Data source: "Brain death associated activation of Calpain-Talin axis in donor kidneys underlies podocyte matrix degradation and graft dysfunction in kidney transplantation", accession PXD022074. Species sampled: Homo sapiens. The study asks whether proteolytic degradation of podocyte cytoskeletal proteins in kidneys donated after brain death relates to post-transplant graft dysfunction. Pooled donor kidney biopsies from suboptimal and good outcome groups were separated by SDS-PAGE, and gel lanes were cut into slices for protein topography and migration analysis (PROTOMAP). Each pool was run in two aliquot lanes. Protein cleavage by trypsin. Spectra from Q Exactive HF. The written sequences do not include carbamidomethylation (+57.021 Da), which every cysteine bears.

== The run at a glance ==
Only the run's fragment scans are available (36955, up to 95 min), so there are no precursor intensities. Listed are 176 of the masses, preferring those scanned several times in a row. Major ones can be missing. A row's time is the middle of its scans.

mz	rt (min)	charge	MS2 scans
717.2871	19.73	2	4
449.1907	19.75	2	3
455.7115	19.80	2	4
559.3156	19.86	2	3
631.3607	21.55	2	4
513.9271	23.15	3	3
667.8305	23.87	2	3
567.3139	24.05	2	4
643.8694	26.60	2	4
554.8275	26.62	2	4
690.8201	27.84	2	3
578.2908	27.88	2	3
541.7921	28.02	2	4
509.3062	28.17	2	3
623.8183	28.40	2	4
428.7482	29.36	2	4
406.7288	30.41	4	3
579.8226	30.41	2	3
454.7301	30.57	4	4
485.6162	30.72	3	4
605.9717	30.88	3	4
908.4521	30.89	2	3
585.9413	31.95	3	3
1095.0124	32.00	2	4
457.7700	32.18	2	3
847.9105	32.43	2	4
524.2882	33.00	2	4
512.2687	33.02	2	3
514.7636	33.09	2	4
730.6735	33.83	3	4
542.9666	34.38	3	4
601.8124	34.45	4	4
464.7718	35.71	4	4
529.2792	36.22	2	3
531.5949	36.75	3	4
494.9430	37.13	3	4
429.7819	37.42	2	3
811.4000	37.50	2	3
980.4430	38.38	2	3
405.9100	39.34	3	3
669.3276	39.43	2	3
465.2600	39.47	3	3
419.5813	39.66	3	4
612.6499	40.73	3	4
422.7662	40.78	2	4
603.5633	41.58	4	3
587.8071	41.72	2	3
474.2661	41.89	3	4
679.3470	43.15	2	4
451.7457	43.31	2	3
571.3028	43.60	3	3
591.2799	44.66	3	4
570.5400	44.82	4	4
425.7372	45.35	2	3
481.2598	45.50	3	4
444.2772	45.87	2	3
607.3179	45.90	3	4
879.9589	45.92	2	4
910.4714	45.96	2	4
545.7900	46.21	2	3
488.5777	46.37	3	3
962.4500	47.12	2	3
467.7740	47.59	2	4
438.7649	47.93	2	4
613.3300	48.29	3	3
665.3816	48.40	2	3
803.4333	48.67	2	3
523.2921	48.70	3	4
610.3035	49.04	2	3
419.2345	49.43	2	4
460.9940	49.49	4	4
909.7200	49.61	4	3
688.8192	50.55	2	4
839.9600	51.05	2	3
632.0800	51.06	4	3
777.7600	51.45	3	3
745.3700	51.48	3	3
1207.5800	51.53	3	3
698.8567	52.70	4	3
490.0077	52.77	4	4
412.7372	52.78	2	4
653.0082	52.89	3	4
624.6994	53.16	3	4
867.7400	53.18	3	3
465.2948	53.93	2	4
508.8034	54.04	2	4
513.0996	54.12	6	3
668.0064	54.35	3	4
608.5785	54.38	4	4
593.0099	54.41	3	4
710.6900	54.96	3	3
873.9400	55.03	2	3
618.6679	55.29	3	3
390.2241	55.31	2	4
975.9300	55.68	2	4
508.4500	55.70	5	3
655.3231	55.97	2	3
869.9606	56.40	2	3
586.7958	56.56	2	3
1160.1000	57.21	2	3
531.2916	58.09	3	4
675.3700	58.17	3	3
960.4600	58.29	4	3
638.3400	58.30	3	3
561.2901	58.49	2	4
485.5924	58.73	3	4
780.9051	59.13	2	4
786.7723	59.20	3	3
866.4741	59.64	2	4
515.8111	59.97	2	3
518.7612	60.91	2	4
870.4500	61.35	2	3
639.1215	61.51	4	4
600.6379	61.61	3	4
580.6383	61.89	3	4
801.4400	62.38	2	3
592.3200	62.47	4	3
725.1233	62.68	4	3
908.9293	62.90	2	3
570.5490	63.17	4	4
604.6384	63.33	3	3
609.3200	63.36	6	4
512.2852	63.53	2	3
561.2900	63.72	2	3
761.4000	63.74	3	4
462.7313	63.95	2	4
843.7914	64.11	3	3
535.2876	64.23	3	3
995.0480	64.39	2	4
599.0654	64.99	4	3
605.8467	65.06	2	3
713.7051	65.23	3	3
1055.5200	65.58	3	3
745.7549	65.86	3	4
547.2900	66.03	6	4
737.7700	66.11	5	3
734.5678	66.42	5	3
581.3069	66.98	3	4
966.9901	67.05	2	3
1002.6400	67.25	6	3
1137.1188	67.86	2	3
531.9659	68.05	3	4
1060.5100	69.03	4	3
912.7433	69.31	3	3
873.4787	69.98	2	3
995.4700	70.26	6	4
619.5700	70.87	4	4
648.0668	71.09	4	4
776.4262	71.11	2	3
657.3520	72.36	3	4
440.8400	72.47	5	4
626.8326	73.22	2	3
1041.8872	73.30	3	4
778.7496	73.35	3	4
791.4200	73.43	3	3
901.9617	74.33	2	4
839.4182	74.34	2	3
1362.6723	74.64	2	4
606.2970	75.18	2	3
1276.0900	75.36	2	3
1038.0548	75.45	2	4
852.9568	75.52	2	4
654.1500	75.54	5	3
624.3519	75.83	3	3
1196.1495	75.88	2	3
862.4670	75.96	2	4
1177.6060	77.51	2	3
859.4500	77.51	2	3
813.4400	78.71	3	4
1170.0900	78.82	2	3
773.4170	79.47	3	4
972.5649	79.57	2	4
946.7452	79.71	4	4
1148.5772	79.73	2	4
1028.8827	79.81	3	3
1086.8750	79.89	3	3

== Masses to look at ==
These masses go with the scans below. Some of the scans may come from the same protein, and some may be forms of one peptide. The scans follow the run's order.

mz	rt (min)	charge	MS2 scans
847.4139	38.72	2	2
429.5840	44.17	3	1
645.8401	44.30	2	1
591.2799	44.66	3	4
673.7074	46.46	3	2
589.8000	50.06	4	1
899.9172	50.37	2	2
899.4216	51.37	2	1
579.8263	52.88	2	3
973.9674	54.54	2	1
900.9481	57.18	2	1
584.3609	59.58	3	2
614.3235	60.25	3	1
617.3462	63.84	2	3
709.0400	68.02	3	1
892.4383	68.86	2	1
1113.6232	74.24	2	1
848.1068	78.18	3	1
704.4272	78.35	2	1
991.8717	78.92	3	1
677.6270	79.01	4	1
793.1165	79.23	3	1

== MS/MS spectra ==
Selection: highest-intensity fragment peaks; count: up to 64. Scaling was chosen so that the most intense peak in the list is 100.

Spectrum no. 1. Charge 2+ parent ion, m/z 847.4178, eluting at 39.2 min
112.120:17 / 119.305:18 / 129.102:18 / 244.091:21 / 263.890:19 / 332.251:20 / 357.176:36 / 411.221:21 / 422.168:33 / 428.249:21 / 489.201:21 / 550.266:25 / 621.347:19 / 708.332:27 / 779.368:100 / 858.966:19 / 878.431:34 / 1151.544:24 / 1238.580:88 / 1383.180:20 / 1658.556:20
Peak labels:
m/z 422.17: y3+
m/z 550.27: y4+
m/z 708.33: y6+
m/z 779.37: y7+
m/z 878.43: y8+
m/z 1151.54: y10+
m/z 1238.58: y11+
m/z 357.18: b4+
m/z 129.10: y1-H2O+
m/z 244.09: int(GGE)
Best hit: LGGEVSCLVAGTKCDK, probability 99%
From: Electron transfer flavoprotein subunit alpha, mitochondrial (ETFA, P13804)

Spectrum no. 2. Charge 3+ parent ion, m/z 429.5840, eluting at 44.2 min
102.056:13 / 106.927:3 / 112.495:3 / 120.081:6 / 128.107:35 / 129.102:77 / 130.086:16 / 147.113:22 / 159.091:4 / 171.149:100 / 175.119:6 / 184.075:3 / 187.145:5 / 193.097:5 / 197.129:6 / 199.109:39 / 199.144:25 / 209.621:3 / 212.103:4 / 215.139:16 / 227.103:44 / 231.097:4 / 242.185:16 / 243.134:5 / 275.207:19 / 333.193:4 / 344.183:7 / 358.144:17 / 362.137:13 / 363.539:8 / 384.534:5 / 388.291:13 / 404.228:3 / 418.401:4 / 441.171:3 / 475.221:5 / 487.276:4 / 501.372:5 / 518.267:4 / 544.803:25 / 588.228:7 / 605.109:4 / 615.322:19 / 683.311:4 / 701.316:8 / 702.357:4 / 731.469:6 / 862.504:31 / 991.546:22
Peak labels:
m/z 147.11: y1+
m/z 275.21: y2+
m/z 388.29: y3+
m/z 501.37: y4+
m/z 731.47: y6+
m/z 862.50: y7+
m/z 991.55: y8+
m/z 544.80: y9++
m/z 363.54: y9+++
m/z 199.14: b2+
m/z 129.10: y1-H2O+
m/z 130.09: y1-NH3+
m/z 487.28: y8-H2O++
m/z 171.15: a2+
m/z 197.13: int(VP)
m/z 199.11: int(PE-CO)
m/z 215.14: int(EI-CO)
m/z 227.10: int(PE)
m/z 231.10: int(TE)
m/z 242.19: int(LK)
m/z 243.13: int(EI)
m/z 344.18: int(TEI)
m/z 358.14: int(PEM)
m/z 362.14: int(EMT)
m/z 475.22: int(MTEI)
m/z 588.23: int(PEMTE)
m/z 701.32: int(PEMTEI)
m/z 102.06: E immonium
Best hit: VVPEMTEILKK, probability 99%
From: Electron transfer flavoprotein subunit alpha, mitochondrial (ETFA, P13804)

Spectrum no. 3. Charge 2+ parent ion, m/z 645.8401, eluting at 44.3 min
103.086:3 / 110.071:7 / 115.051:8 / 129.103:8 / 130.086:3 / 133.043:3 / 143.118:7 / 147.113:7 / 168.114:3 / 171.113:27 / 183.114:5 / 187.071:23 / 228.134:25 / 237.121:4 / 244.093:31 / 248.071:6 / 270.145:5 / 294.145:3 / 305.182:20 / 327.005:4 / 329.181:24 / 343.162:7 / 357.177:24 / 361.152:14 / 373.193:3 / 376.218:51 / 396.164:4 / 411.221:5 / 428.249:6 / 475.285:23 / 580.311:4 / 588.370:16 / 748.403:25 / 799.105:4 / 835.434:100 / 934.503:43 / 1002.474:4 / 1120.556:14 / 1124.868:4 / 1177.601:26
Against scan 1, this peptide measures about 403.16 Da lighter. The peaks in common include that scan's b4+. Moved by the same mass: that scan's y4+ to 147.11 (y1+ here), y6+ to 305.18 (y3+ here), y7+ to 376.22 (y4+ here), y8+ to 475.29 (y5+ here), y10+ to 748.40 (y7+ here).
Peak labels:
m/z 147.11: y1+
m/z 305.18: y3+
m/z 376.22: y4+
m/z 475.29: y5+
m/z 588.37: y6+
m/z 748.40: y7+
m/z 835.43: y8+
m/z 934.50: y9+
m/z 1120.56: y11+
m/z 171.11: b2+
m/z 228.13: b3+
m/z 357.18: b4+
m/z 129.10: y1-H2O+
m/z 130.09: y1-NH3+
m/z 143.12: a2+
m/z 329.18: a4+
m/z 115.05: int(GG)
m/z 187.07: int(GE)
m/z 244.09: int(GGE)
m/z 248.07: int(SC)
m/z 343.16: int(GGEV)
m/z 361.15: int(SCL)
m/z 373.19: int(CLV)
m/z 133.04: C(cam) immonium
Best hit: LGGEVSCLVAGTK, probability 99%
From: Electron transfer flavoprotein subunit alpha, mitochondrial (ETFA, P13804)

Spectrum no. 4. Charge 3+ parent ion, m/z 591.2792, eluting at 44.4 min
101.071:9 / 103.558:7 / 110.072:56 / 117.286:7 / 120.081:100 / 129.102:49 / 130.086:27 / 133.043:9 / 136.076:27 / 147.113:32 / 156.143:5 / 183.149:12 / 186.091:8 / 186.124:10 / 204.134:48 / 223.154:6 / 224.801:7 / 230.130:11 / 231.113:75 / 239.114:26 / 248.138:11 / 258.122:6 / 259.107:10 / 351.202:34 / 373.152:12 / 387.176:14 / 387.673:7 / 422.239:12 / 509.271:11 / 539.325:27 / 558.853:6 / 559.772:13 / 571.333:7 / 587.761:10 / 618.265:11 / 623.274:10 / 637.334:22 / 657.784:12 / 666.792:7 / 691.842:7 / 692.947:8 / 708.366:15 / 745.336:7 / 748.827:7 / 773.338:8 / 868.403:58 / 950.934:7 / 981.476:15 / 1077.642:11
Peak labels:
m/z 147.11: y1+
m/z 204.13: y2+
m/z 351.20: y3+
m/z 422.24: y4+
m/z 509.27: y5+
m/z 637.33: y7+
m/z 708.37: y8+
m/z 868.40: y9+
m/z 981.48: y10+
m/z 559.77: y11++
m/z 129.10: y1-H2O+
m/z 130.09: y1-NH3+
m/z 186.12: y2-H2O+
m/z 258.12: b2-H2O+
m/z 259.11: b2-NH3+
m/z 373.15: b3-NH3+
m/z 773.34: b6-H2O+
m/z 387.18: b6-H2O++
m/z 587.76: b10-H2O++
m/z 623.27: b11-H2O++
m/z 666.79: b12-H2O++
m/z 101.07: a1+
m/z 248.14: a2+
m/z 239.11: int(TH)
m/z 110.07: H immonium
m/z 120.08: F immonium
m/z 133.04: C(cam) immonium
m/z 136.08: Y immonium
Best hit: QFNYTHICAGASAFGK, probability 99%
From: Electron transfer flavoprotein subunit alpha, mitochondrial (ETFA, P13804)

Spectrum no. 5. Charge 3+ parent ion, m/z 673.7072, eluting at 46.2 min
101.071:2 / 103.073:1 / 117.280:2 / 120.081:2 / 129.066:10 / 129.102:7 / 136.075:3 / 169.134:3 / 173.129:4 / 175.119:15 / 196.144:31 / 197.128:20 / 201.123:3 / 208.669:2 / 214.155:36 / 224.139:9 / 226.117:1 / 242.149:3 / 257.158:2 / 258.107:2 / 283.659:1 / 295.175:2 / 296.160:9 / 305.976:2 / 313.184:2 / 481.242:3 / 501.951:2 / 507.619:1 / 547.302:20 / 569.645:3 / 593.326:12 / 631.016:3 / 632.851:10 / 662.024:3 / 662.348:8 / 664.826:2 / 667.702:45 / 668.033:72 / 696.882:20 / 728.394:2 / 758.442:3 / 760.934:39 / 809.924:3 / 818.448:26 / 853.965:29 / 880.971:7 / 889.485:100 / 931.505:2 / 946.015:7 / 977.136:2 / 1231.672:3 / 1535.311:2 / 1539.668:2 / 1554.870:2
Peak labels:
m/z 175.12: y1+
m/z 547.30: y4+
m/z 931.51: y8+
m/z 632.85: y10++
m/z 696.88: y11++
m/z 760.93: y12++
m/z 818.45: y13++
m/z 853.97: y14++
m/z 569.65: y14+++
m/z 889.49: y15++
m/z 593.33: y15+++
m/z 631.02: y16+++
m/z 242.15: b2+
m/z 313.18: b3+
m/z 257.16: y2-NH3+
m/z 880.97: y15-NH3++
m/z 224.14: b2-H2O+
m/z 295.18: b3-H2O+
m/z 296.16: b3-NH3+
m/z 481.24: b5-H2O+
m/z 728.39: b13-NH3++
m/z 101.07: a1+
m/z 214.16: a2+
m/z 667.70: precursor-H2O+++
m/z 668.03: precursor-NH3+++
m/z 258.11: int(AAD)
m/z 136.08: Y immonium
Best hit: QIAADKQYK(+42.05)GIVDCIVR, probability 85%
From: ADP/ATP translocase 3 (SLC25A6, P12236)

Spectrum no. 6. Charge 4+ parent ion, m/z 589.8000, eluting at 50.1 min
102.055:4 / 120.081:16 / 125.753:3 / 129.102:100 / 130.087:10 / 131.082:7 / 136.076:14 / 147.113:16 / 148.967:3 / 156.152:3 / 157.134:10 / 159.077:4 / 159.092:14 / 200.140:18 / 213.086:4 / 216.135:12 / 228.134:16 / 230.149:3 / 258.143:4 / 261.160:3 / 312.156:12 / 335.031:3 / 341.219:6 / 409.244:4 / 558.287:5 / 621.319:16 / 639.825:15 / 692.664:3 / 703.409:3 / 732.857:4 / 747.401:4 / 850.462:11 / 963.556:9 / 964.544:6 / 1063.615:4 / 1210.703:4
Peak labels:
m/z 147.11: y1+
m/z 261.16: y2+
m/z 131.08: y2++
m/z 409.24: b4+
m/z 129.10: y1-H2O+
m/z 130.09: y1-NH3+
m/z 102.06: E immonium
Best hit: PPTLKGTSDEEDSVLGIARENK, probability 15%; SSMMPGFLSEVNALSAVSSVVNK with an M+2 precursor, probability 15%

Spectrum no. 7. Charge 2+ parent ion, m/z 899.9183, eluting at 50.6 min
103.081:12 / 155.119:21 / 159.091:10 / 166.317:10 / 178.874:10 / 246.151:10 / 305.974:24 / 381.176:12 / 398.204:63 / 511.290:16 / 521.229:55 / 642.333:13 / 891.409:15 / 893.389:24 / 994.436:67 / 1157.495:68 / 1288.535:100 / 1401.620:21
Peak labels:
m/z 521.23: y3+
m/z 893.39: y7+
m/z 994.44: y8+
m/z 1157.50: y9+
m/z 1288.54: y10+
m/z 1401.62: y11+
m/z 155.12: b1+
m/z 398.20: b4+
m/z 511.29: b5+
m/z 642.33: b6+
m/z 381.18: b4-NH3+
m/z 891.41: precursor-NH3++
m/z 159.09: W immonium
Best hit: (+26.02)-KGADIMYTGTVDCWR, probability 90%
From: ADP/ATP translocase 3 (SLC25A6, P12236) (or a close relative)

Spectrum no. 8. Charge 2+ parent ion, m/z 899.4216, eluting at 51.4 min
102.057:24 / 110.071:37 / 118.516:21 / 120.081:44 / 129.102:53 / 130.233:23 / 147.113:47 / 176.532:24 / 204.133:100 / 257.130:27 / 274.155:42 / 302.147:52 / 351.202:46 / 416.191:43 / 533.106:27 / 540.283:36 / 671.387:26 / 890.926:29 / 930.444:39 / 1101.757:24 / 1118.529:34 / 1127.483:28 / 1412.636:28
Peak labels:
m/z 147.11: y1+
m/z 204.13: y2+
m/z 351.20: y3+
m/z 1118.53: y11+
m/z 302.15: b2+
m/z 416.19: b3+
m/z 930.44: b7+
m/z 129.10: y1-H2O+
m/z 274.16: a2+
m/z 110.07: H immonium
m/z 120.08: F immonium
Best hit: (+26.02)-QFNYTHICAGASAFGK, probability 40%
From: Electron transfer flavoprotein subunit alpha, mitochondrial (ETFA, P13804), if the peptide is right

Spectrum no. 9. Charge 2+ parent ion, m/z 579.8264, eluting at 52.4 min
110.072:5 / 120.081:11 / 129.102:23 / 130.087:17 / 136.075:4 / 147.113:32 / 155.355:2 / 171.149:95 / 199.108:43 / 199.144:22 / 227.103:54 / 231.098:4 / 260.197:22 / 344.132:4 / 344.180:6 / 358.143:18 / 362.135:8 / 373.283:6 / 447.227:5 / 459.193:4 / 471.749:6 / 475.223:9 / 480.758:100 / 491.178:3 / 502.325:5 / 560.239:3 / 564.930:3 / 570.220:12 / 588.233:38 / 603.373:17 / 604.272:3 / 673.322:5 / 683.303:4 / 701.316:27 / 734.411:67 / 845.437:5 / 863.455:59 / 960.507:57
Relative to scan 2, this peptide measures about 128.09 Da lighter. The peaks in common include that scan's b2+ and y1+. Shifted by that mass: that scan's y3+ to 260.20 (y2+ here), y4+ to 373.28 (y3+ here), y6+ to 603.37 (y5+ here), y7+ to 734.41 (y6+ here), y8+ to 863.46 (y7+ here).
Peak labels:
m/z 147.11: y1+
m/z 260.20: y2+
m/z 373.28: y3+
m/z 502.33: y4+
m/z 603.37: y5+
m/z 734.41: y6+
m/z 863.46: y7+
m/z 960.51: y8+
m/z 480.76: y8++
m/z 199.14: b2+
m/z 129.10: y1-H2O+
m/z 130.09: y1-NH3+
m/z 845.44: y7-H2O+
m/z 471.75: y8-H2O++
m/z 171.15: a2+
m/z 199.11: int(PE-CO)
m/z 227.10: int(PE)
m/z 231.10: int(TE)
m/z 344.18: int(TEI)
m/z 358.14: int(PEM)
m/z 362.14: int(EMT)
m/z 459.19: int(PEMT)
m/z 475.22: int(MTEI)
m/z 491.18: int(EMTE)
m/z 588.23: int(PEMTE)
m/z 701.32: int(PEMTEI)
Best hit: VVPEMTEILK, probability 99%
From: Electron transfer flavoprotein subunit alpha, mitochondrial (ETFA, P13804)

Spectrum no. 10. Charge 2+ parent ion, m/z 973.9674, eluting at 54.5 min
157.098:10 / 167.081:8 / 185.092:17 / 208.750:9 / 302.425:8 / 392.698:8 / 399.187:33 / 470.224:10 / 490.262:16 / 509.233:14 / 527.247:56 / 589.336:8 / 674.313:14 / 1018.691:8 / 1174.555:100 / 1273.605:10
Peak labels:
m/z 490.26: y5+
m/z 589.34: y6+
m/z 1174.56: y11+
m/z 185.09: b2+
m/z 399.19: b4+
m/z 470.22: b5+
m/z 527.25: b6+
m/z 674.31: b7+
m/z 167.08: b2-H2O+
m/z 509.23: b6-H2O+
m/z 157.10: a2+
Best hit: (+42.01)-AAVDAGFVPNDMQVGQTGK, probability 40%
From: Electron transfer flavoprotein subunit alpha, mitochondrial (ETFA, P13804), if the peptide is right

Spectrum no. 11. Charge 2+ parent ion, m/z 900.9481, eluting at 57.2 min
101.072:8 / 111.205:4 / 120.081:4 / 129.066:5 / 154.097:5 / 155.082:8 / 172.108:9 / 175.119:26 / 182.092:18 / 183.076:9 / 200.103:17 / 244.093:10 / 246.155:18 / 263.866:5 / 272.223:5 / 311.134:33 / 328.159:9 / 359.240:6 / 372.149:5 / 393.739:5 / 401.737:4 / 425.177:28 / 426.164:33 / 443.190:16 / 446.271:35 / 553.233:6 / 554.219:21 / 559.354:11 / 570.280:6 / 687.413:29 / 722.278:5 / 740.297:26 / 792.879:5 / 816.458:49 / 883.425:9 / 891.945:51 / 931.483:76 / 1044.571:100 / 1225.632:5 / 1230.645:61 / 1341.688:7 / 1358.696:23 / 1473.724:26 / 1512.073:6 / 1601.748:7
Peak labels:
m/z 175.12: y1+
m/z 246.16: y2+
m/z 359.24: y3+
m/z 446.27: y4+
m/z 559.35: y5+
m/z 687.41: y6+
m/z 816.46: y7+
m/z 931.48: y8+
m/z 1044.57: y9+
m/z 1230.65: y10+
m/z 1358.70: y11+
m/z 1473.72: y12+
m/z 200.10: b2+
m/z 328.16: b3+
m/z 443.19: b4+
m/z 1341.69: y11-NH3+
m/z 792.88: y13-NH3++
m/z 182.09: b2-H2O+
m/z 183.08: b2-NH3+
m/z 311.13: b3-NH3+
m/z 425.18: b4-H2O+
m/z 426.16: b4-NH3+
m/z 553.23: b5-H2O+
m/z 554.22: b5-NH3+
m/z 740.30: b6-NH3+
m/z 101.07: a1+
m/z 172.11: a2+
m/z 891.95: precursor-H2O++
m/z 244.09: int(QD)
m/z 372.15: int(QDQ)
Best hit: QAQDQWLDEQLSIAR, probability 99%
From: Serine/threonine-protein phosphatase CPPED1 (CPPED1, Q9BRF8)

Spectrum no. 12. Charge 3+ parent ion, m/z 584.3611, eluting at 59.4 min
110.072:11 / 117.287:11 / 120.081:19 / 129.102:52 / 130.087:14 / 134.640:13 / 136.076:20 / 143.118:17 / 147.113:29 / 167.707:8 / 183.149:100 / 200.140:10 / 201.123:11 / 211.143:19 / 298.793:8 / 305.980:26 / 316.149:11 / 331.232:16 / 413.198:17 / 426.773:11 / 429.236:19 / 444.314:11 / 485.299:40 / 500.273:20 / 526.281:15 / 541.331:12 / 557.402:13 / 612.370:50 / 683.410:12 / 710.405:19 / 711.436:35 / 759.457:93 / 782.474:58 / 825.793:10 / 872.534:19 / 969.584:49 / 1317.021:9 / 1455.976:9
Peak labels:
m/z 147.11: y1+
m/z 331.23: y3+
m/z 444.31: y4+
m/z 557.40: y5+
m/z 759.46: y7+
m/z 872.53: y8+
m/z 969.58: y9+
m/z 485.30: y9++
m/z 612.37: b6+
m/z 711.44: b7+
m/z 782.47: b8+
m/z 129.10: y1-H2O+
m/z 130.09: y1-NH3+
m/z 143.12: a2+
m/z 183.15: int(PI-CO)
m/z 200.14: int(AK)
m/z 201.12: int(IS)
m/z 211.14: int(PI)
m/z 316.15: int(ISD)
m/z 413.20: int(PISD)
m/z 429.24: int(ISDI)
m/z 526.28: int(PISDI)
Best hit: VAAKLEVAPISDIIAIK, probability 99%
From: Electron transfer flavoprotein subunit alpha, mitochondrial (ETFA, P13804)

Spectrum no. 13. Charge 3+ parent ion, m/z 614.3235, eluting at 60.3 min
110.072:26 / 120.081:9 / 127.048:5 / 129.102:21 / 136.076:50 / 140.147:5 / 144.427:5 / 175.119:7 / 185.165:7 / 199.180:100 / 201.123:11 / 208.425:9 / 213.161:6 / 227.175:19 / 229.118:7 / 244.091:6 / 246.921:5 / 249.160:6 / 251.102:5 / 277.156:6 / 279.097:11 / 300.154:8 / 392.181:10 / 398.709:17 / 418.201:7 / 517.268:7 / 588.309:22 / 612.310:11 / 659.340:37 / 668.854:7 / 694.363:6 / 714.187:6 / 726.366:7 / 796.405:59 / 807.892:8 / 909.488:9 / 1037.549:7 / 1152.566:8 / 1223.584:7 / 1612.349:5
Peak labels:
m/z 175.12: y1+
m/z 418.20: y4+
m/z 517.27: y5+
m/z 588.31: y6+
m/z 659.34: y7+
m/z 796.41: y8+
m/z 398.71: y8++
m/z 909.49: y9+
m/z 1037.55: y10+
m/z 1152.57: y11+
m/z 612.31: y12++
m/z 668.85: y13++
m/z 726.37: y14++
m/z 807.89: y15++
m/z 227.18: b2+
m/z 199.18: a2+
m/z 201.12: int(DL-CO)
m/z 229.12: int(DL)
m/z 244.09: int(DQ)
m/z 249.16: int(LY-CO)
m/z 251.10: int(YD-CO)
m/z 277.16: int(LY)
m/z 279.10: int(YD)
m/z 300.15: int(DLA)
m/z 392.18: int(LYD)
m/z 110.07: H immonium
m/z 136.08: Y immonium
Best hit: LLYDLADQLHAAVGAS(+27.99)R, probability 85%
From: Electron transfer flavoprotein subunit alpha, mitochondrial (ETFA, P13804)

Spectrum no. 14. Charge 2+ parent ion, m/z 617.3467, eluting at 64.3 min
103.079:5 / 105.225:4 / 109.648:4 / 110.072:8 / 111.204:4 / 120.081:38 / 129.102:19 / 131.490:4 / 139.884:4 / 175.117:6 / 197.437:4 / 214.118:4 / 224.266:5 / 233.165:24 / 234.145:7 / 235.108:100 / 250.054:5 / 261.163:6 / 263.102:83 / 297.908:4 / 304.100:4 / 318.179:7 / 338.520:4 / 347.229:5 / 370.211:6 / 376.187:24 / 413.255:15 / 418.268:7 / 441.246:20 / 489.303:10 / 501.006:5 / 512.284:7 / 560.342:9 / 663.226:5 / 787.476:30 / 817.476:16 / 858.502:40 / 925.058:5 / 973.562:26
Peak labels:
m/z 234.15: y2+
m/z 347.23: y3+
m/z 418.27: y4+
m/z 489.30: y5+
m/z 560.34: y6+
m/z 858.50: y10+
m/z 263.10: b2+
m/z 376.19: b3+
m/z 129.10: y1-H2O+
m/z 235.11: a2+
m/z 214.12: int(AAA)
m/z 120.08: F immonium
Best hit: DFLAGGIAAAISK, probability 99%
From: ADP/ATP translocase 3 (SLC25A6, P12236)

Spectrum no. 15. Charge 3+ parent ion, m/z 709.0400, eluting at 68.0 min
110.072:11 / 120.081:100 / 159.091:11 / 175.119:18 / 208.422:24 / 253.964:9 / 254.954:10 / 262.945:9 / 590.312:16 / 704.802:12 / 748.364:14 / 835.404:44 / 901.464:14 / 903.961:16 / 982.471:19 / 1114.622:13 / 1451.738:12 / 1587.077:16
Peak labels:
m/z 175.12: y1+
m/z 590.31: y5+
m/z 748.36: y7+
m/z 835.40: y8+
m/z 982.47: y9+
m/z 903.96: y17++
m/z 120.08: F immonium
Best hit: LGFGGLRAEQLFSSALCAAR with an M+1 precursor, probability 90%
From: Chronophin (PDXP, Q96GD0)

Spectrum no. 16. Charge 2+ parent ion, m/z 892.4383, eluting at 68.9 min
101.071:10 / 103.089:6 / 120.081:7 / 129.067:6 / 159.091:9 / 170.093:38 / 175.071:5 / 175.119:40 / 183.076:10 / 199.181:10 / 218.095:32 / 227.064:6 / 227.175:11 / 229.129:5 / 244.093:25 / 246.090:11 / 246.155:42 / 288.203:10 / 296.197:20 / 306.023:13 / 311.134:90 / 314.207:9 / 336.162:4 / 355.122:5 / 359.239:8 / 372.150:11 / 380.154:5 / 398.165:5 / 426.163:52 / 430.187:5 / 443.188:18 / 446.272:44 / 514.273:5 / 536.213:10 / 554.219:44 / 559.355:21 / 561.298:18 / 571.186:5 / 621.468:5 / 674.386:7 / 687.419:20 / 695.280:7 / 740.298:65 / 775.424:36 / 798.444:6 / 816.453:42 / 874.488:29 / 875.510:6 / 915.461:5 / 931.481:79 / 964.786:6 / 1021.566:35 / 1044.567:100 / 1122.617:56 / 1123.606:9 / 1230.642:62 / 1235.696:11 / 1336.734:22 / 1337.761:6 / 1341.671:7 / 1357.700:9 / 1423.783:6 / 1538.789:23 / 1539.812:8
Against scan 11, this peptide measures about 17.02 Da lighter. Shared peaks include that scan's y3+, y4+, y5+, y6+, y7+, y8+, y9+ and y10+. Moved by the same mass: scan 11's b3+ to 311.13, b4+ to 426.16.
Peak labels:
m/z 175.12: y1+
m/z 246.16: y2+
m/z 359.24: y3+
m/z 446.27: y4+
m/z 559.36: y5+
m/z 687.42: y6+
m/z 816.45: y7+
m/z 931.48: y8+
m/z 1044.57: y9+
m/z 1230.64: y10+
m/z 183.08: b2+
m/z 311.13: b3+
m/z 426.16: b4+
m/z 554.22: b5+
m/z 740.30: b6+
m/z 229.13: y2-NH3+
m/z 798.44: y7-H2O+
m/z 514.27: y9-NH3++
m/z 1341.67: y11-NH3+
m/z 536.21: b5-H2O+
m/z 398.17: a4+
m/z 244.09: int(QD)
m/z 296.20: int(LSI-H2O)
m/z 314.21: int(LSI)
m/z 372.15: int(QDQ)
m/z 443.19: int(AQDQ)
m/z 101.07: Q immonium
m/z 159.09: W immonium
Best hit: (-17.03)-QAQDQWLDEQLSIAR, probability 99%
From: Serine/threonine-protein phosphatase CPPED1 (CPPED1, Q9BRF8)

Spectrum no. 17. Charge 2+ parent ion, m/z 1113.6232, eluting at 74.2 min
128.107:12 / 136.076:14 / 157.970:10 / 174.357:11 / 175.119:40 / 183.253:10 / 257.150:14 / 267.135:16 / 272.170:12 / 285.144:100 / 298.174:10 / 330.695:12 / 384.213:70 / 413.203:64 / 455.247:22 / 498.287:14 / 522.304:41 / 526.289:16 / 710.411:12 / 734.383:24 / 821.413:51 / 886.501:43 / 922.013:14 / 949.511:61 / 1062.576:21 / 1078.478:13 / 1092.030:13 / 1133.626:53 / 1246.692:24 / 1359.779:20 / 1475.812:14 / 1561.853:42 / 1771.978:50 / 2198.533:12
Peak labels:
m/z 175.12: y1+
m/z 522.30: y4+
m/z 734.38: y6+
m/z 821.41: y7+
m/z 949.51: y8+
m/z 1062.58: y9+
m/z 1133.63: y10+
m/z 1246.69: y11+
m/z 1359.78: y12+
m/z 1561.85: y14+
m/z 1771.98: y16+
m/z 886.50: y16++
m/z 922.01: y17++
m/z 285.14: b2+
m/z 384.21: b3+
m/z 455.25: b4+
m/z 267.14: b2-H2O+
m/z 1475.81: b14-NH3+
m/z 128.11: a1+
m/z 257.15: a2+
m/z 298.17: int(PIS)
m/z 413.20: int(PISD)
m/z 526.29: int(PISDI)
Best hit: (+42.01)-LEVAPISDIIAIKSPDTFVR, probability 85%
From: Electron transfer flavoprotein subunit alpha, mitochondrial (ETFA, P13804)

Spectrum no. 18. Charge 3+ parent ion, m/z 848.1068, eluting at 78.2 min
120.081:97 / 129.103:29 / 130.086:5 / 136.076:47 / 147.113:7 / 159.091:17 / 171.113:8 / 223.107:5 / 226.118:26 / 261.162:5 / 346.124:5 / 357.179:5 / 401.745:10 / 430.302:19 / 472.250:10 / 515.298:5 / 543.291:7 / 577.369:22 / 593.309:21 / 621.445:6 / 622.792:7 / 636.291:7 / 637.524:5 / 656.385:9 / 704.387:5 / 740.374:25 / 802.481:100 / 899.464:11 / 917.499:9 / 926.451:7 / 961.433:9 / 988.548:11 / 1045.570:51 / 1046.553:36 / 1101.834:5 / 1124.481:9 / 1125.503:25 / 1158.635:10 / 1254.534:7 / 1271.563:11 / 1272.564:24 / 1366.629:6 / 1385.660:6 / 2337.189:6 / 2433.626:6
Peak labels:
m/z 147.11: y1+
m/z 430.30: y4+
m/z 577.37: y5+
m/z 802.48: y7+
m/z 401.75: y7++
m/z 917.50: y8+
m/z 988.55: y9+
m/z 1045.57: y10+
m/z 1158.64: y11+
m/z 346.12: b3+
m/z 961.43: b8+
m/z 1271.56: b10+
m/z 636.29: b10++
m/z 129.10: y1-H2O+
m/z 130.09: y1-NH3+
m/z 1254.53: b10-NH3+
m/z 1366.63: b11-H2O+
m/z 740.37: b12-H2O++
m/z 171.11: int(LG)
m/z 226.12: int(PQ)
m/z 357.18: int(LGAD)
m/z 543.29: int(PQFGL)
m/z 120.08: F immonium
m/z 136.08: Y immonium
m/z 159.09: W immonium
Best hit: ESEWKGPFYFILGADPQFGLIK, probability 99%
From: Serine/threonine-protein phosphatase CPPED1 (CPPED1, Q9BRF8)

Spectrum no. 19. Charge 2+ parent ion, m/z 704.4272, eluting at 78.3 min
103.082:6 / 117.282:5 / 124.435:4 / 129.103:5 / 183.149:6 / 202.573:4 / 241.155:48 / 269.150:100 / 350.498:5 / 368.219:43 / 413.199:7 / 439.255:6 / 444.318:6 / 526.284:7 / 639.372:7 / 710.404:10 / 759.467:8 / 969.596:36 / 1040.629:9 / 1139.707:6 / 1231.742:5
Peak labels:
m/z 444.32: y4+
m/z 759.47: y7+
m/z 969.60: y9+
m/z 1040.63: y10+
m/z 1139.71: y11+
m/z 269.15: b2+
m/z 368.22: b3+
m/z 439.26: b4+
m/z 129.10: y1-H2O+
m/z 241.16: a2+
m/z 526.28: int(PISDI)
m/z 639.37: int(PISDII)
Best hit: (+26.02)-LEVAPISDIIAIK, probability 40%
From: Electron transfer flavoprotein subunit alpha, mitochondrial (ETFA, P13804), if the peptide is right

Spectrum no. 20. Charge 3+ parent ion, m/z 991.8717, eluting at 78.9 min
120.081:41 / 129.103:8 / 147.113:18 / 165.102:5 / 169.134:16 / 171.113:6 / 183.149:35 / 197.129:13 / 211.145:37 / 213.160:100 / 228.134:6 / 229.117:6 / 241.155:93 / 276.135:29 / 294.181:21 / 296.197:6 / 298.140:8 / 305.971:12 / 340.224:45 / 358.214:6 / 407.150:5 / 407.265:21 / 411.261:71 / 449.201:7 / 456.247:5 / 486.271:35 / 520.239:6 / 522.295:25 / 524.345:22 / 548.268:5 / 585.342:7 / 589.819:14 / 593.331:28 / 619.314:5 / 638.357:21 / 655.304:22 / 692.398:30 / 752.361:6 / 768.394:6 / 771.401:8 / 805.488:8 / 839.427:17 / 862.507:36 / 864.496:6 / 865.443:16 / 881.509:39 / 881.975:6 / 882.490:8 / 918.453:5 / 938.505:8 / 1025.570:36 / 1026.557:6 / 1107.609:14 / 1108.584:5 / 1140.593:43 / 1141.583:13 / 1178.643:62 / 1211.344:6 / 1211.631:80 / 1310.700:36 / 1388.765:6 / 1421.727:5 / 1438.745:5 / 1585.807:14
Peak labels:
m/z 147.11: y1+
m/z 294.18: y2+
m/z 407.27: y3+
m/z 522.30: y4+
m/z 593.33: y5+
m/z 692.40: y6+
m/z 805.49: y7+
m/z 862.51: y8+
m/z 1025.57: y9+
m/z 1140.59: y10+
m/z 1211.63: y11+
m/z 1310.70: y12+
m/z 1438.75: y13+
m/z 241.16: b2+
m/z 340.22: b3+
m/z 411.26: b4+
m/z 524.35: b5+
m/z 881.51: b8+
m/z 1107.61: b10+
m/z 1178.64: b11+
m/z 589.82: b11++
m/z 638.36: b12++
m/z 129.10: y1-H2O+
m/z 1421.73: y13-NH3+
m/z 213.16: a2+
m/z 171.11: int(VA)
m/z 183.15: int(PI-CO)
m/z 211.15: int(PI)
m/z 228.13: int(IN)
m/z 229.12: int(DL)
m/z 276.14: int(FQ)
m/z 298.14: int(PEA)
m/z 358.21: int(PIF)
m/z 449.20: int(VADY)
m/z 486.27: int(PIFQ)
m/z 585.34: int(PIFQV)
m/z 120.08: F immonium
Best hit: (+26.02)-TIVAINKDPEAPIFQVADYGIVADLFK, probability 85%
From: Electron transfer flavoprotein subunit alpha, mitochondrial (ETFA, P13804)

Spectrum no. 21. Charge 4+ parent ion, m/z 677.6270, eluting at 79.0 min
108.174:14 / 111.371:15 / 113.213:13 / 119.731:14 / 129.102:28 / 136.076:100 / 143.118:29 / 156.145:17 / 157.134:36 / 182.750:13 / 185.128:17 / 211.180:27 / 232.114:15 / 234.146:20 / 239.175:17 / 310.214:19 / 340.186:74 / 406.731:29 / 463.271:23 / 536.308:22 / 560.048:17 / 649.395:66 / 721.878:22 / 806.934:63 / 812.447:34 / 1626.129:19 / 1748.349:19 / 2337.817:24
Peak labels:
m/z 234.15: y2+
m/z 721.88: y14++
m/z 806.93: y16++
m/z 239.18: b2+
m/z 310.21: b3+
m/z 536.31: b5+
m/z 649.40: b6+
m/z 812.45: b7+
m/z 129.10: y1-H2O+
m/z 211.18: a2+
m/z 157.13: int(IA-CO)
m/z 185.13: int(IA)
m/z 340.19: int(PEL)
m/z 136.08: Y immonium
Best hit: (+26.02)-IVAPELYIAVGISGAIQHLAGMKDSK, probability 40%
From: Electron transfer flavoprotein subunit alpha, mitochondrial (ETFA, P13804), if the peptide is right

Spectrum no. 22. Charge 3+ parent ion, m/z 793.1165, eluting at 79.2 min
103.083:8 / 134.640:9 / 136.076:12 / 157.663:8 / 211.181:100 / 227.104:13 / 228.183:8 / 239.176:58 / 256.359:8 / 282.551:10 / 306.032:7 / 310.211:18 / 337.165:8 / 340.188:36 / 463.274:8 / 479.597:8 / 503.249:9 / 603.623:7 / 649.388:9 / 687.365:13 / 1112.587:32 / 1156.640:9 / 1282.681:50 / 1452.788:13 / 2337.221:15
Peak labels:
m/z 1112.59: y11+
m/z 1282.68: y13+
m/z 1452.79: y15+
m/z 239.18: b2+
m/z 310.21: b3+
m/z 649.39: b6+
m/z 211.18: a2+
m/z 340.19: int(PEL)
m/z 503.25: int(PELY)
m/z 687.37: int(PELYIA)
m/z 136.08: Y immonium
Best hit: (+26.02)-IVAPELYIAVGISGAIQHLAGMK, probability 40%
From: Electron transfer flavoprotein subunit alpha, mitochondrial (ETFA, P13804), if the peptide is right

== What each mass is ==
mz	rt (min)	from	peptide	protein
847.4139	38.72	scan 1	LGGEVSCLVAGTKCDK	ETFA
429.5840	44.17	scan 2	VVPEMTEILKK	ETFA
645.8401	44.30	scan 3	LGGEVSCLVAGTK	ETFA
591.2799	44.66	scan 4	QFNYTHICAGASAFGK	ETFA
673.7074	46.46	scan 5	QIAADKQYK(+42.05)GIVDCIVR	SLC25A6
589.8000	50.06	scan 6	PPTLKGTSDEEDSVLGIARENK (only a guess)	-
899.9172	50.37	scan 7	(+26.02)-KGADIMYTGTVDCWR	SLC25A6 (or a close relative)
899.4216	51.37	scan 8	(+26.02)-QFNYTHICAGASAFGK (only a guess)	ETFA, if the peptide is right
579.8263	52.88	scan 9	VVPEMTEILK	ETFA
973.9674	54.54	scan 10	(+42.01)-AAVDAGFVPNDMQVGQTGK (only a guess)	ETFA, if the peptide is right
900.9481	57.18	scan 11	QAQDQWLDEQLSIAR	CPPED1
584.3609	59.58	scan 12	VAAKLEVAPISDIIAIK	ETFA
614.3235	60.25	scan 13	LLYDLADQLHAAVGAS(+27.99)R	ETFA
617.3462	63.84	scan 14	DFLAGGIAAAISK	SLC25A6
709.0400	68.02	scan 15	LGFGGLRAEQLFSSALCAAR with an M+1 precursor	PDXP
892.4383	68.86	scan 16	(-17.03)-QAQDQWLDEQLSIAR	CPPED1
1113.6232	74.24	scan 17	(+42.01)-LEVAPISDIIAIKSPDTFVR	ETFA
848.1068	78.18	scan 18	ESEWKGPFYFILGADPQFGLIK	CPPED1
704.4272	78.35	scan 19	(+26.02)-LEVAPISDIIAIK (only a guess)	ETFA, if the peptide is right
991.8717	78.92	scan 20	(+26.02)-TIVAINKDPEAPIFQVADYGIVADLFK	ETFA
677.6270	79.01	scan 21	(+26.02)-IVAPELYIAVGISGAIQHLAGMKDSK (only a guess)	ETFA, if the peptide is right
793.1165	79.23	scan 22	(+26.02)-IVAPELYIAVGISGAIQHLAGMK (only a guess)	ETFA, if the peptide is right

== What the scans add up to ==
- Scans 1, 2, 3, 4, 9, 12, 13, 17 and 20: 9 peptides of Electron transfer flavoprotein subunit alpha, mitochondrial (ETFA, P13804). These scans cover residues 47-62, 102-117, 123-146, 233-249 and 295-332 of its 333 residues. Scans 8, 10, 19, 21 and 22 may belong here too.
- Scans 5, 7 and 14: 3 peptides of ADP/ATP translocase 3 (SLC25A6, P12236). These scans cover residues 11-23, 44-60 and 245-259 of its 298 residues. 1 of the peptides could also come from a close relative.
- Scans 11, 16 and 18: 2 peptides of Serine/threonine-protein phosphatase CPPED1 (CPPED1, Q9BRF8). These scans cover residues 26-47 and 179-193 of its 314 residues.